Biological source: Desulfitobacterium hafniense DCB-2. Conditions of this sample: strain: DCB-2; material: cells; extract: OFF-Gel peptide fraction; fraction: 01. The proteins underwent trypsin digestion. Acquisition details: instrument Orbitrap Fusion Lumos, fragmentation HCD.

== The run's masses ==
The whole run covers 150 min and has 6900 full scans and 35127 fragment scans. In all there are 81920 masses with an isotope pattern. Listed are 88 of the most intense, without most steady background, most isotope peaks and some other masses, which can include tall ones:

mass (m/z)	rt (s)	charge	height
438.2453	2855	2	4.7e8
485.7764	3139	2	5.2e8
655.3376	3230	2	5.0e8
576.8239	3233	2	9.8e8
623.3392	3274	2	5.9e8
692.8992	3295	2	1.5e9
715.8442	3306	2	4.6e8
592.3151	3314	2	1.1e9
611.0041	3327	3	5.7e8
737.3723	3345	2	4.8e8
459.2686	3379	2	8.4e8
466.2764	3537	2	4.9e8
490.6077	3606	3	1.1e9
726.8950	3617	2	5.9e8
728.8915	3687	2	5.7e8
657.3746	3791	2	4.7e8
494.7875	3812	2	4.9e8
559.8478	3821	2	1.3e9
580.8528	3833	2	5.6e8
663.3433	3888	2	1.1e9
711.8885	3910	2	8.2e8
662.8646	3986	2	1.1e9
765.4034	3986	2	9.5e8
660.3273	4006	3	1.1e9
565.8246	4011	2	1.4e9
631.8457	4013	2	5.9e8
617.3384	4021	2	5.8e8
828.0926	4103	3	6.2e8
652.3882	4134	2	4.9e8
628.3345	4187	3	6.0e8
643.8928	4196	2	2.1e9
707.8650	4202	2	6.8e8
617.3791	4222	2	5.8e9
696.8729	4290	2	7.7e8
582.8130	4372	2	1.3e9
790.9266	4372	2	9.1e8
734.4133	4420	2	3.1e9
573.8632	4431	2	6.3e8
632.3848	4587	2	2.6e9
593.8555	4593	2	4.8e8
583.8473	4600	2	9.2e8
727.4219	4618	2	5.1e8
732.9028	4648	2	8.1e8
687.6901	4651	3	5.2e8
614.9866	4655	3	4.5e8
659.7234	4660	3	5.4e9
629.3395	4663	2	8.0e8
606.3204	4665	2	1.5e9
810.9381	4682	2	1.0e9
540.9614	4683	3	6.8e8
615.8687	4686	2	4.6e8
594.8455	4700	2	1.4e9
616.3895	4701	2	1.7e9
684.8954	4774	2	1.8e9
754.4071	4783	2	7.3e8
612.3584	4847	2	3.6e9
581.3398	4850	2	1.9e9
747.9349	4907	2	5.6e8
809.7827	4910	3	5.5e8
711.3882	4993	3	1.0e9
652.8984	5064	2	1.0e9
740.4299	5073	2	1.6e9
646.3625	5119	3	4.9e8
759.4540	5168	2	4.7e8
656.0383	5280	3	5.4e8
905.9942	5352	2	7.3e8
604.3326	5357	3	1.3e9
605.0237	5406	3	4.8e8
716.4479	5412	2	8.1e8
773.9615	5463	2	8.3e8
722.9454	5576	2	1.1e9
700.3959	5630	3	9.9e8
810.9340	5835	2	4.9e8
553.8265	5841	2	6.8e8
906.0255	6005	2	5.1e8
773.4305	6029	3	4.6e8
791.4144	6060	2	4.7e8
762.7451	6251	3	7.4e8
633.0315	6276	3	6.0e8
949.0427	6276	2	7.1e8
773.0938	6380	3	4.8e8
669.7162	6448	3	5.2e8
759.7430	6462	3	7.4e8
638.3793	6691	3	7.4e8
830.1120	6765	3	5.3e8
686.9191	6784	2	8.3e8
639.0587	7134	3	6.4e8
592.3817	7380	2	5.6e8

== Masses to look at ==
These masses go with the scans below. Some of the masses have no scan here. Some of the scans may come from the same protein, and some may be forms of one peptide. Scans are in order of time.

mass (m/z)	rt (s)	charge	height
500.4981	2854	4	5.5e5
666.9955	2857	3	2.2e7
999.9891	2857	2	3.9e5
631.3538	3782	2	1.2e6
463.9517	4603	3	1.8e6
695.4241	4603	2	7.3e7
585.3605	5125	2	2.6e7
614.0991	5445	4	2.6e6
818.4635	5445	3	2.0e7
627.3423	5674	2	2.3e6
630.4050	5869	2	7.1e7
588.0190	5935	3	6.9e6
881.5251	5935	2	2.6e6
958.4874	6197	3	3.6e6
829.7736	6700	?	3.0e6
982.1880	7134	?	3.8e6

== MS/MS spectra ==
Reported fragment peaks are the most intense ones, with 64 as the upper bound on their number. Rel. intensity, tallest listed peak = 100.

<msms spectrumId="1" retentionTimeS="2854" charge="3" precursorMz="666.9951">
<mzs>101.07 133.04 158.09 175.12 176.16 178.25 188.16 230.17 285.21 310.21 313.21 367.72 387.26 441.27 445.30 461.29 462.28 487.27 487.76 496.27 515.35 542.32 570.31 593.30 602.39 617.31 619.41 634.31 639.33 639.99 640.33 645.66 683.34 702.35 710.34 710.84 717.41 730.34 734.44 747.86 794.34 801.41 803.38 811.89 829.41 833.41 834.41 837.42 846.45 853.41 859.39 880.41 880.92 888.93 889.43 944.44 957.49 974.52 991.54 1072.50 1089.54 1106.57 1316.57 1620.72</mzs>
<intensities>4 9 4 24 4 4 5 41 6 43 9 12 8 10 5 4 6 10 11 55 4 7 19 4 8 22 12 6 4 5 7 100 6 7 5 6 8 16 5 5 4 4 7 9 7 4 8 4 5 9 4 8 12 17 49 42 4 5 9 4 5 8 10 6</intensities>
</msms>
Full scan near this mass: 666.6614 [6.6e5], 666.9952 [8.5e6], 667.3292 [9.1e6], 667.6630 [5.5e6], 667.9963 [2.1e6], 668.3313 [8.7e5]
Candidate: [TMT6plex]-M[Oxidation]QEC[Carbamidomethyl]VDQEDSK[TMT6plex]R - 99%
Source protein: Transcriptional regulator, GntR family (Dhaf_2044, B8FRU3)
What each peak is: 645.66 precursor-CH4SO+++ | 496.27 y6++ | 310.21 y3++ | 944.44 b6-CH4SO | 230.17 tag ion | 175.12 y1 | 570.31 b3-CH4SO | 730.34 b4-CH4SO | 367.72 y4++ | 619.41 y3 | 487.76 y6-NH3++ | 1316.57 b9-CH4SO | 441.27 b2-CH4SO | 487.27 y6-H2O++ | 811.89 y11++ | 133.04 imm(C(cam)) | 991.54 y6 | 717.41 y4-NH3 | 602.39 y3-NH3 | 1106.57 y7 | 803.38 y11-NH3++ | 829.41 b5-CH4SO | 683.34 y9++ | 634.31 b3 | 974.52 y6-NH3 | 1089.54 y7-NH3 | 747.86 y10++ | 846.45 y5-NH3 | 734.44 y4 | 101.07 imm(Q) | 794.34 b4 | 158.09 y1-NH3 | 1072.50 b7-CH4SO | 515.35 y2-NH3

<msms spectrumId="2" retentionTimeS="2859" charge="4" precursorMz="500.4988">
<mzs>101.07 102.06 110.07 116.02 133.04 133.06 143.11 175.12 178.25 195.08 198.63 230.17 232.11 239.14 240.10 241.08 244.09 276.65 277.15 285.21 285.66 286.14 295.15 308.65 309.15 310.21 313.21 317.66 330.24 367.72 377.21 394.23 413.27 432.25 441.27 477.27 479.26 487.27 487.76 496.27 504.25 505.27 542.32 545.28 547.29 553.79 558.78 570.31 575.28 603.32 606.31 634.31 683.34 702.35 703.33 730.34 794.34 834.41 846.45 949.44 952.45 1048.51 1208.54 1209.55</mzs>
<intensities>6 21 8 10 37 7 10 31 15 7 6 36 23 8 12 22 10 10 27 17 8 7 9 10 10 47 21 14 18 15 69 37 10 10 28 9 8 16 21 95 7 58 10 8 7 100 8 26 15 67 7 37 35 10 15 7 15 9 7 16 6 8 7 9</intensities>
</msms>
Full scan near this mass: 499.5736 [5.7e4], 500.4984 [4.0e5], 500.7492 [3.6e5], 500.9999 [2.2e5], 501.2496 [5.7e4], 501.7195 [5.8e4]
The same neutral mass as scan 1, at another charge and at about the same time. Shared peaks include that scan's b3, b4, y1, y3++, y4++, y6++ and y9++.
Candidate: [TMT6plex]-M[Oxidation]QEC[Carbamidomethyl]VDQEDSK[TMT6plex]R - 99%
Source protein: Transcriptional regulator, GntR family (Dhaf_2044, B8FRU3)
What each peak is: 553.79 y7++ | 496.27 y6++ | 377.21 b1 | 603.32 y8++ | 505.27 b2 | 310.21 y3++ | 133.04 imm(C(cam)) | 634.31 b3 | 230.17 tag ion | 683.34 y9++ | 175.12 y1 | 441.27 b2-CH4SO | 570.31 b3-CH4SO | 102.06 imm(E) | 487.76 y6-NH3++ | 487.27 y6-H2O++ | 794.34 b4 | 367.72 y4++ | 432.25 y5++ | 244.09 internal DQ | 477.27 a2 | 545.28 y7-NH3++ | 606.31 a3 | 846.45 y5-NH3 | 730.34 b4-CH4SO | 101.07 imm(Q)

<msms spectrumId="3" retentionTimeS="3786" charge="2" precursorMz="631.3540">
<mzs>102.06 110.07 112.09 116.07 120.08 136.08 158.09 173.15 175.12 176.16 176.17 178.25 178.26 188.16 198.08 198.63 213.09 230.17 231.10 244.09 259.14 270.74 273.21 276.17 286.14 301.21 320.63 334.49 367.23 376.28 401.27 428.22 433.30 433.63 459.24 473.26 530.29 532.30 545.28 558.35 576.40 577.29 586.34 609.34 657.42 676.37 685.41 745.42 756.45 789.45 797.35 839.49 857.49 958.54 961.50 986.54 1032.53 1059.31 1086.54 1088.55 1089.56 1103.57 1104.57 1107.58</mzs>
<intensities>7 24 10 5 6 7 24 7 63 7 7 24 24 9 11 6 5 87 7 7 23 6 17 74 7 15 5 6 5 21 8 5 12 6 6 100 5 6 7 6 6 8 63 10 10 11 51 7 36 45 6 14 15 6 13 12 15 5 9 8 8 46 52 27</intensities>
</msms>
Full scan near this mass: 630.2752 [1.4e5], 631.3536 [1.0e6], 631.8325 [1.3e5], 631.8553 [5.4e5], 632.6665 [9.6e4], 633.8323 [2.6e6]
Candidate: [TMT6plex]-AGDIVATQ[Deamidated]TR - 99%
Source protein: Transcriptional regulator, GntR family (Dhaf_2044, B8FRU3)
What each peak is: 473.26 b3 | 230.17 tag ion | 276.17 y2 | 175.12 y1 | 586.34 b4 | 685.41 b5 | 789.45 y7 | 756.45 b6 | 158.09 y1-NH3 | 259.14 y2-NH3 | 273.21 a1 | 857.49 b7 | 301.21 b1 | 839.49 b7-H2O | 961.50 y9 | 986.54 b8 | 676.37 y6 | 112.09 imm(R-NH3) | 657.42 a5 | 577.29 y5 | 286.14 internal GDI | 231.10 internal TQ[Deamidated] | 558.35 a4 | 213.09 internal TQ[Deamidated]-H2O

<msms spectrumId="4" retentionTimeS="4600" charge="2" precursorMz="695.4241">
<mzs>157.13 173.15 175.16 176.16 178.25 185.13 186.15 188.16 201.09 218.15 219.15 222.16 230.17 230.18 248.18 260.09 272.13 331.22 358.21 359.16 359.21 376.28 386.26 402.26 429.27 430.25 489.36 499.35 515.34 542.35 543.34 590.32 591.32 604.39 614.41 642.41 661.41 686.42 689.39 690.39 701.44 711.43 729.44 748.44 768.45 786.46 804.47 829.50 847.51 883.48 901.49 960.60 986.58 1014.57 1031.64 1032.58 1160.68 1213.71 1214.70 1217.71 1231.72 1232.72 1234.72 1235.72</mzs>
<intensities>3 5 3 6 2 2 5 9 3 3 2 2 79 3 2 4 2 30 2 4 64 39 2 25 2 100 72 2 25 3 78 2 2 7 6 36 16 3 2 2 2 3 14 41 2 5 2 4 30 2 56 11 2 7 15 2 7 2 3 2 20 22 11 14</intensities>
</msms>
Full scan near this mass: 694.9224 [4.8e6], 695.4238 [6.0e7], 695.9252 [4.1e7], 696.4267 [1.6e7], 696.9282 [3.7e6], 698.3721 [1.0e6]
Candidate: [TMT6plex]-EAIVSGDIK[TMT6plex] - 99%
Source protein: Transcriptional regulator, GntR family (Dhaf_2044, B8FRU3)
What each peak is: 430.25 b2 | 230.17 tag ion | 543.34 b3 | 489.36 y2 | 359.21 b1 | 901.49 b7 | 748.44 y5 | 376.28 y1 | 642.41 b4 | 331.22 a1 | 847.51 y6 | 515.34 a3 | 402.26 a2 | 661.41 y4 | 1031.64 y8 | 729.44 b5 | 960.60 y7 | 1014.57 b8 | 604.39 y3 | 614.41 a4 | 786.46 b6 | 829.50 y6-H2O | 359.16 internal VSGD | 260.09 internal SGD | 157.13 internal AI-CO | 686.42 precursor-H2O++ | 711.43 b5-H2O | 185.13 internal AI | 883.48 b7-H2O | 986.58 a8 | 701.44 a5 | 768.45 b6-H2O

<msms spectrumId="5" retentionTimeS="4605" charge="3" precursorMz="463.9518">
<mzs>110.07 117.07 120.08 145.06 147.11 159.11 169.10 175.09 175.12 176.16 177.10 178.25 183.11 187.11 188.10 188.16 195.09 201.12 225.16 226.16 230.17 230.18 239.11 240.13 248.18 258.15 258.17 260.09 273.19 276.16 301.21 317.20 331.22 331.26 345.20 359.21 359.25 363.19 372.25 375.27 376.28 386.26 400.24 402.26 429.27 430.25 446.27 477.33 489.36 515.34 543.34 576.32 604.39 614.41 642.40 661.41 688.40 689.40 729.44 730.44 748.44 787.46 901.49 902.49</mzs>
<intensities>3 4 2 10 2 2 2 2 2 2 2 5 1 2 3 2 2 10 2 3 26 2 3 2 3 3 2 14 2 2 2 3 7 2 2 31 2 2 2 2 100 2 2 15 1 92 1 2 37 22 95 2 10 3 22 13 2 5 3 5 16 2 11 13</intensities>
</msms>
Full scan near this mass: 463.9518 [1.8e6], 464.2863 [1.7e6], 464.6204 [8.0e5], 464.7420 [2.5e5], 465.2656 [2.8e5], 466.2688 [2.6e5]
The same neutral mass as scan 4, in a different charge state and at about the same time. Recurring here: that scan's b4, b5, b7, y1, y2, y3, y4 and y5.
Candidate: [TMT6plex]-EAIVSGDIK[TMT6plex] - 99%
Source protein: Transcriptional regulator, GntR family (Dhaf_2044, B8FRU3)
What each peak is: 376.28 y1 | 543.34 b3 | 430.25 b2 | 489.36 y2 | 359.21 b1 | 230.17 tag ion | 515.34 a3 | 642.40 b4 | 748.44 y5 | 402.26 a2 | 260.09 internal SGD | 902.49 b7 M+1 | 661.41 y4 | 901.49 b7 | 145.06 internal SG | 604.39 y3 | 331.22 a1 | 730.44 y5-H2O | 117.07 internal SG-CO | 614.41 a4 | 729.44 b5 | 359.25 y1-NH3 | 169.10 internal VS-H2O | 159.11 internal VS-CO | 187.11 internal VS

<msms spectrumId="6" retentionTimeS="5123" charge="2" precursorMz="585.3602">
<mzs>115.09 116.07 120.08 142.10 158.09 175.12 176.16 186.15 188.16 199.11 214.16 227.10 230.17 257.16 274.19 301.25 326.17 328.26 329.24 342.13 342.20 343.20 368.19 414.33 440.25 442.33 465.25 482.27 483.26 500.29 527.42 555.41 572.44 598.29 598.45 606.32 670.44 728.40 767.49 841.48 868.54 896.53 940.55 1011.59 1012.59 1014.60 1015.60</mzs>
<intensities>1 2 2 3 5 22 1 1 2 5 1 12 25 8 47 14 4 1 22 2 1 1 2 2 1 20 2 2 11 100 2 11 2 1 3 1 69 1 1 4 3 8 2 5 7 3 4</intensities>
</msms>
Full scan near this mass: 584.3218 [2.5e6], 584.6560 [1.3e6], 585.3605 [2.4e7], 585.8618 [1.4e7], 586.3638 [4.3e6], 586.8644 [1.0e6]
Candidate: [TMT6plex]-VLLDPEVR - 99%
Source protein: Trk system potassium uptake protein TrkA (Dhaf_2907, B8FYK7)
What each peak is: 500.29 y4 | 670.44 b4 | 274.19 y2 | 230.17 tag ion | 329.24 b1 | 175.12 y1 | 442.33 b2 | 301.25 a1 | 227.10 internal PE | 555.41 b3 | 483.26 y4-NH3 | 896.53 b6 | 257.16 y2-NH3 | 158.09 y1-NH3 | 199.11 internal PE-CO | 326.17 internal LDP | 841.48 y7 | 868.54 a6 | 414.33 a2 | 527.42 a3 | 482.27 y4-H2O | 342.13 internal DPE | 598.29 y5-NH3 | 767.49 b5 | 342.20 internal LLD | 728.40 y6

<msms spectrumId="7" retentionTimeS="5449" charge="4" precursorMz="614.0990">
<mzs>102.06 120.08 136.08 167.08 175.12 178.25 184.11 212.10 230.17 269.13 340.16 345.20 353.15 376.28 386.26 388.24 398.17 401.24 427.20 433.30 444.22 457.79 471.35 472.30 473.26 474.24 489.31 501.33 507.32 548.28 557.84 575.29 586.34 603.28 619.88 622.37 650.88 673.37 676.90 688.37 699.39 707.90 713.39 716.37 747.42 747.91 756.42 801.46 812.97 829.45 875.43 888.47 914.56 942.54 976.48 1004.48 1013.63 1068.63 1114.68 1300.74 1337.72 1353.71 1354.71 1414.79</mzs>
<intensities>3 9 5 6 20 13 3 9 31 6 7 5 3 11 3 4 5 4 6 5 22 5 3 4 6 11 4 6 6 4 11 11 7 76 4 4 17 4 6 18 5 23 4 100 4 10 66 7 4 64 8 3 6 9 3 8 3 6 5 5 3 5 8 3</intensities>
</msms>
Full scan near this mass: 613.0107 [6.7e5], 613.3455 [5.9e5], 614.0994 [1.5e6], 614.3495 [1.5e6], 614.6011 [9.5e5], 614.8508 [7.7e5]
Candidate: [TMT6plex]-DEEIIIPNGETVLK[TMT6plex]PGDR - 99%
Source protein: Trk system potassium uptake protein TrkA (Dhaf_2907, B8FYK7)
What each peak is: 716.37 b4 | 603.28 b3 | 756.42 y12++ | 829.45 b5 | 230.17 tag ion | 707.90 y11++ | 444.22 y4 | 175.12 y1 | 688.37 a4 | 650.88 y10++ | 575.29 a3 | 557.84 y8++ | 474.24 b2 | 747.91 y12-NH3++ | 212.10 internal PN | 942.54 b6 | 269.13 internal PNG | 914.56 y6 | 427.20 y4-NH3 | 507.32 y7++ | 1114.68 y8 | 1300.74 y10 | 345.20 b1 | 699.39 y11-NH3++ | 398.17 internal PNGE | 457.79 y6++ | 401.24 y5++ | 812.97 y13++ | 747.42 y12-H2O++ | 622.37 y9++ | 1013.63 y7 | 184.11 internal PN-CO | 102.06 imm(E) | 471.35 internal LK[TMT6plex] | 1414.79 y11

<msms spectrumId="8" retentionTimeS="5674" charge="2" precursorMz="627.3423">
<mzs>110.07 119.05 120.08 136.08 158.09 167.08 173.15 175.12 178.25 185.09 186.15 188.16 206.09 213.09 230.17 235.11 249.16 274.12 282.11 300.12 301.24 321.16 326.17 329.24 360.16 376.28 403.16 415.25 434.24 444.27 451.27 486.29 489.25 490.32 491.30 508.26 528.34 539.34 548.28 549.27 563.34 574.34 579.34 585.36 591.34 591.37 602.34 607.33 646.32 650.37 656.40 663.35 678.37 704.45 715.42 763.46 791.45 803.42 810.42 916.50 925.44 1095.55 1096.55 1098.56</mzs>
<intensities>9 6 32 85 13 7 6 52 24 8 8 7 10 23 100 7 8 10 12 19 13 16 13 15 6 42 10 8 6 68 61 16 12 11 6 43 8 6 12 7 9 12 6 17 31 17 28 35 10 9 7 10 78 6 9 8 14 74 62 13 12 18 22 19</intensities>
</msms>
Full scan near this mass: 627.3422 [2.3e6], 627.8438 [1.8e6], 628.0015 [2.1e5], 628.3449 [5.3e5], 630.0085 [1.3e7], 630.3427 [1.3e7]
Candidate: [TMT6plex]-VDFPDLYR - 99%
Source protein: IrrE N-terminal-like domain-containing protein (Dhaf_0651, B8FVT0)
What each peak is: 230.17 tag ion | 136.08 imm(Y) | 803.42 b5 | 444.27 b2 | 810.42 y6 | 451.27 y3 | 175.12 y1 | 120.08 imm(F) | 591.34 b3 | 213.09 internal PD | 321.16 y2-NH3 | 329.24 b1 | 301.24 a1 | 158.09 y1-NH3 | 916.50 b6 | 326.17 internal PDL | 925.44 y7 | 646.32 y5-NH3 | 663.35 y5 | 563.34 a3 | 185.09 internal PD-CO | 549.27 y4-NH3 | 434.24 y3-NH3 | 360.16 internal DFP

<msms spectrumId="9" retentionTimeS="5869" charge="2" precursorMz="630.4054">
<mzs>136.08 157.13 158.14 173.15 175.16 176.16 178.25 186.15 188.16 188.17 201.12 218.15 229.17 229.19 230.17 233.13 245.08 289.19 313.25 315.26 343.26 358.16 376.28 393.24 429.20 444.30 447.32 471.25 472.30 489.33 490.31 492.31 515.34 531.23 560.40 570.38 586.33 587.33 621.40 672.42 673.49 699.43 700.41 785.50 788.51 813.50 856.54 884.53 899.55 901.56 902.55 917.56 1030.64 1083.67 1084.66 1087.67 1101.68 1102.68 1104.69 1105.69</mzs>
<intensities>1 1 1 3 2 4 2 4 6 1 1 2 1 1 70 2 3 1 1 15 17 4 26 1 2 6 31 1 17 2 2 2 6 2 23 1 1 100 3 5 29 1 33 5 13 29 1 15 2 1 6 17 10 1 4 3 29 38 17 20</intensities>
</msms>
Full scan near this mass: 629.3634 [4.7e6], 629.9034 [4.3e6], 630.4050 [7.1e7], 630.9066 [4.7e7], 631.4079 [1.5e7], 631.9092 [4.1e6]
Candidate: [TMT6plex]-LEDILAK[TMT6plex] - 99%
Source protein: Transcriptional regulator, GntR family (Dhaf_2044, B8FRU3)
What each peak is: 587.33 b3 | 230.17 tag ion | 700.41 b4 | 447.32 y2 | 673.49 y4 | 813.50 b5 | 376.28 y1 | 560.40 y3 | 343.26 b1 | 472.30 b2 | 917.56 y6 | 315.26 a1 | 884.53 b6 | 788.51 y5 | 444.30 a2 | 672.42 a4 | 785.50 a5 | 358.16 internal EDI | 245.08 internal ED | 621.40 precursor-H2O++ | 899.55 y6-H2O | 856.54 a6 | 471.25 internal EDIL

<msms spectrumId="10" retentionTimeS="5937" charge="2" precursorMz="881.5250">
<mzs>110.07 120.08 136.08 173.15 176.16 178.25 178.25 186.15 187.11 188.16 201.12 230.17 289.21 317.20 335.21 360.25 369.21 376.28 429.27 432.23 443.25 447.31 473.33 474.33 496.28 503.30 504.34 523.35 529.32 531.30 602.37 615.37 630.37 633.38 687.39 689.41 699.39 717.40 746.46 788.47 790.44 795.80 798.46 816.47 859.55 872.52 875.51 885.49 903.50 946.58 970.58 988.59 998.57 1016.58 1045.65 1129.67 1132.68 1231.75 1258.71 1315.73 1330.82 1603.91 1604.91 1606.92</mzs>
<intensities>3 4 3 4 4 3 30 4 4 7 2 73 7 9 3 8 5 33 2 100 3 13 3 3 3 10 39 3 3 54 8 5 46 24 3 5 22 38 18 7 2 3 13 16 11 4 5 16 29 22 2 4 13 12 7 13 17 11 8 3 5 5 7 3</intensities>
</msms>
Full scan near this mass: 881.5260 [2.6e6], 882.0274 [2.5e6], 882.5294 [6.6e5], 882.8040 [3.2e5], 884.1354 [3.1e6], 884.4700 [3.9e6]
Candidate: [TMT6plex]-SDVVSVSLLEGAK[TMT6plex] - 99%
Source protein: Trk system potassium uptake protein TrkA (Dhaf_2907, B8FYK7)
What each peak is: 432.23 b2 | 230.17 tag ion | 531.30 b3 | 630.37 b4 | 504.34 y3 | 717.40 b5 | 376.28 y1 | 903.50 b7 | 633.38 y4 | 699.39 b5-H2O | 946.58 y7 | 746.46 y5 | 1132.68 y9 | 885.49 b7-H2O | 816.47 b6 | 998.57 b8-H2O | 798.46 b6-H2O | 1129.67 b9 | 447.31 y2 | 1016.58 b8 | 859.55 y6 | 1231.75 y10 | 503.30 a3 | 317.20 b1 | 1258.71 b10 | 602.37 a4 | 289.21 a1 | 1045.65 y8 | 788.47 a6 | 689.41 a5 | 1330.82 y11 | 615.37 y4-H2O | 875.51 a7 | 988.59 a8 | 872.52 precursor-H2O++ | 187.11 internal VS | 1315.73 b11 | 443.25 internal SLLE | 201.12 internal SL

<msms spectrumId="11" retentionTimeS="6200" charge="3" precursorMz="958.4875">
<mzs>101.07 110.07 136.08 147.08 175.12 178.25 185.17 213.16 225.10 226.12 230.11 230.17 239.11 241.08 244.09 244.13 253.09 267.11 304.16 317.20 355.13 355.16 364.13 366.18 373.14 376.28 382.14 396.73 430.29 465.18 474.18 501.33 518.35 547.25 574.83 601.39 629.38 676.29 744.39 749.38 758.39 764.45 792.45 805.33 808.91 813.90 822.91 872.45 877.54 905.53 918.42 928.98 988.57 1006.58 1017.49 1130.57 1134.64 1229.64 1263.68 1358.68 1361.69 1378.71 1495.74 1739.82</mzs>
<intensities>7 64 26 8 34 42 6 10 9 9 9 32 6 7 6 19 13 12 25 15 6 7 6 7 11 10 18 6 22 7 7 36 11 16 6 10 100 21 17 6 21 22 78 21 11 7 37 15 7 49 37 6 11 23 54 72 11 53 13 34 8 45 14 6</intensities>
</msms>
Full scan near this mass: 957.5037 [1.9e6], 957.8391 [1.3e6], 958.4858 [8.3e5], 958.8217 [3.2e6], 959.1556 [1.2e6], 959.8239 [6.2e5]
Candidate: [TMT6plex]-SLAQYLTQEDHEVIVIEENEER - 99%
Source protein: Trk system potassium uptake protein TrkA (Dhaf_2907, B8FYK7)
What each peak is: 629.38 b4 | 792.45 b5 | 1130.57 y9 | 110.07 imm(H) | 1017.49 y8 | 1229.64 y10 | 905.53 b6 | 1378.71 b10 | 918.42 y7 | 822.91 b12++ | 501.33 b3 | 175.12 y1 | 1358.68 y11 | 230.17 tag ion | 136.08 imm(Y) | 304.16 y2 | 1006.58 b7 | 430.29 b2 | 764.45 a5 | 758.39 b11++ | 805.33 y6 | 676.29 y5 | 382.14 internal EDH | 547.25 y4 | 317.20 b1 | 872.45 b13++ | 1495.74 y12 | 253.09 internal DH | 1263.68 b9 | 267.11 internal HE | 1134.64 b8 | 988.57 b7-H2O | 373.14 internal QED | 601.39 a4 | 213.16 internal VI | 225.10 internal DH-CO | 230.11 internal TQ | 1361.69 b10-NH3 | 101.07 imm(Q) | 366.18 internal HEV | 877.54 a6 | 813.90 b12-H2O++ | 474.18 internal TQED | 244.09 internal EN | 185.17 internal VI-CO | 355.13 internal QED-H2O | 928.98 b14++ | 364.13 internal EDH-H2O | 749.38 b11-H2O++ | 239.11 internal HE-CO | 1739.82 y14

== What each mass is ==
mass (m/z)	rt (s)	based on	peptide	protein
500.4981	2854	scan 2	[TMT6plex]-M[Oxidation]QEC[Carbamidomethyl]VDQEDSK[TMT6plex]R	Transcriptional regulator, GntR family (B8FRU3)
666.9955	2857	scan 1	[TMT6plex]-M[Oxidation]QEC[Carbamidomethyl]VDQEDSK[TMT6plex]R	Transcriptional regulator, GntR family (B8FRU3)
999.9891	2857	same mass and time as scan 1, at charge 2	[TMT6plex]-M[Oxidation]QEC[Carbamidomethyl]VDQEDSK[TMT6plex]R	Transcriptional regulator, GntR family (B8FRU3)
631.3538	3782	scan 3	[TMT6plex]-AGDIVATQ[Deamidated]TR	Transcriptional regulator, GntR family (B8FRU3)
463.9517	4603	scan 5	[TMT6plex]-EAIVSGDIK[TMT6plex]	Transcriptional regulator, GntR family (B8FRU3)
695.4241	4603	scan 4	[TMT6plex]-EAIVSGDIK[TMT6plex]	Transcriptional regulator, GntR family (B8FRU3)
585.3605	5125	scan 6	[TMT6plex]-VLLDPEVR	Trk system potassium uptake protein TrkA (B8FYK7)
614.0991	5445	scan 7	[TMT6plex]-DEEIIIPNGETVLK[TMT6plex]PGDR	Trk system potassium uptake protein TrkA (B8FYK7)
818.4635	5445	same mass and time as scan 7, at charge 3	[TMT6plex]-DEEIIIPNGETVLK[TMT6plex]PGDR	Trk system potassium uptake protein TrkA (B8FYK7)
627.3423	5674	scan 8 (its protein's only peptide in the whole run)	[TMT6plex]-VDFPDLYR	IrrE N-terminal-like domain-containing protein (B8FVT0) (rests on one peptide)
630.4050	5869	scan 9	[TMT6plex]-LEDILAK[TMT6plex]	Transcriptional regulator, GntR family (B8FRU3)
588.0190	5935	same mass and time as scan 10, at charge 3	[TMT6plex]-SDVVSVSLLEGAK[TMT6plex]	Trk system potassium uptake protein TrkA (B8FYK7)
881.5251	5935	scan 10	[TMT6plex]-SDVVSVSLLEGAK[TMT6plex]	Trk system potassium uptake protein TrkA (B8FYK7)
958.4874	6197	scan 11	[TMT6plex]-SLAQYLTQEDHEVIVIEENEER	Trk system potassium uptake protein TrkA (B8FYK7)
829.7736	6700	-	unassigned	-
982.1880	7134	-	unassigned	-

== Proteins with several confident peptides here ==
- Scans 1, 2, 3, 4, 5 and 9: 4 peptides of Transcriptional regulator, GntR family (Dhaf_2044, B8FRU3). These scans cover residues 23-31, 113-131 and 199-208 of its 221 residues.
- Scans 6, 7, 10 and 11: 4 peptides of Trk system potassium uptake protein TrkA (Dhaf_2907, B8FYK7). These scans cover residues 14-35, 57-64, 361-373 and 409-426 of its 450 residues.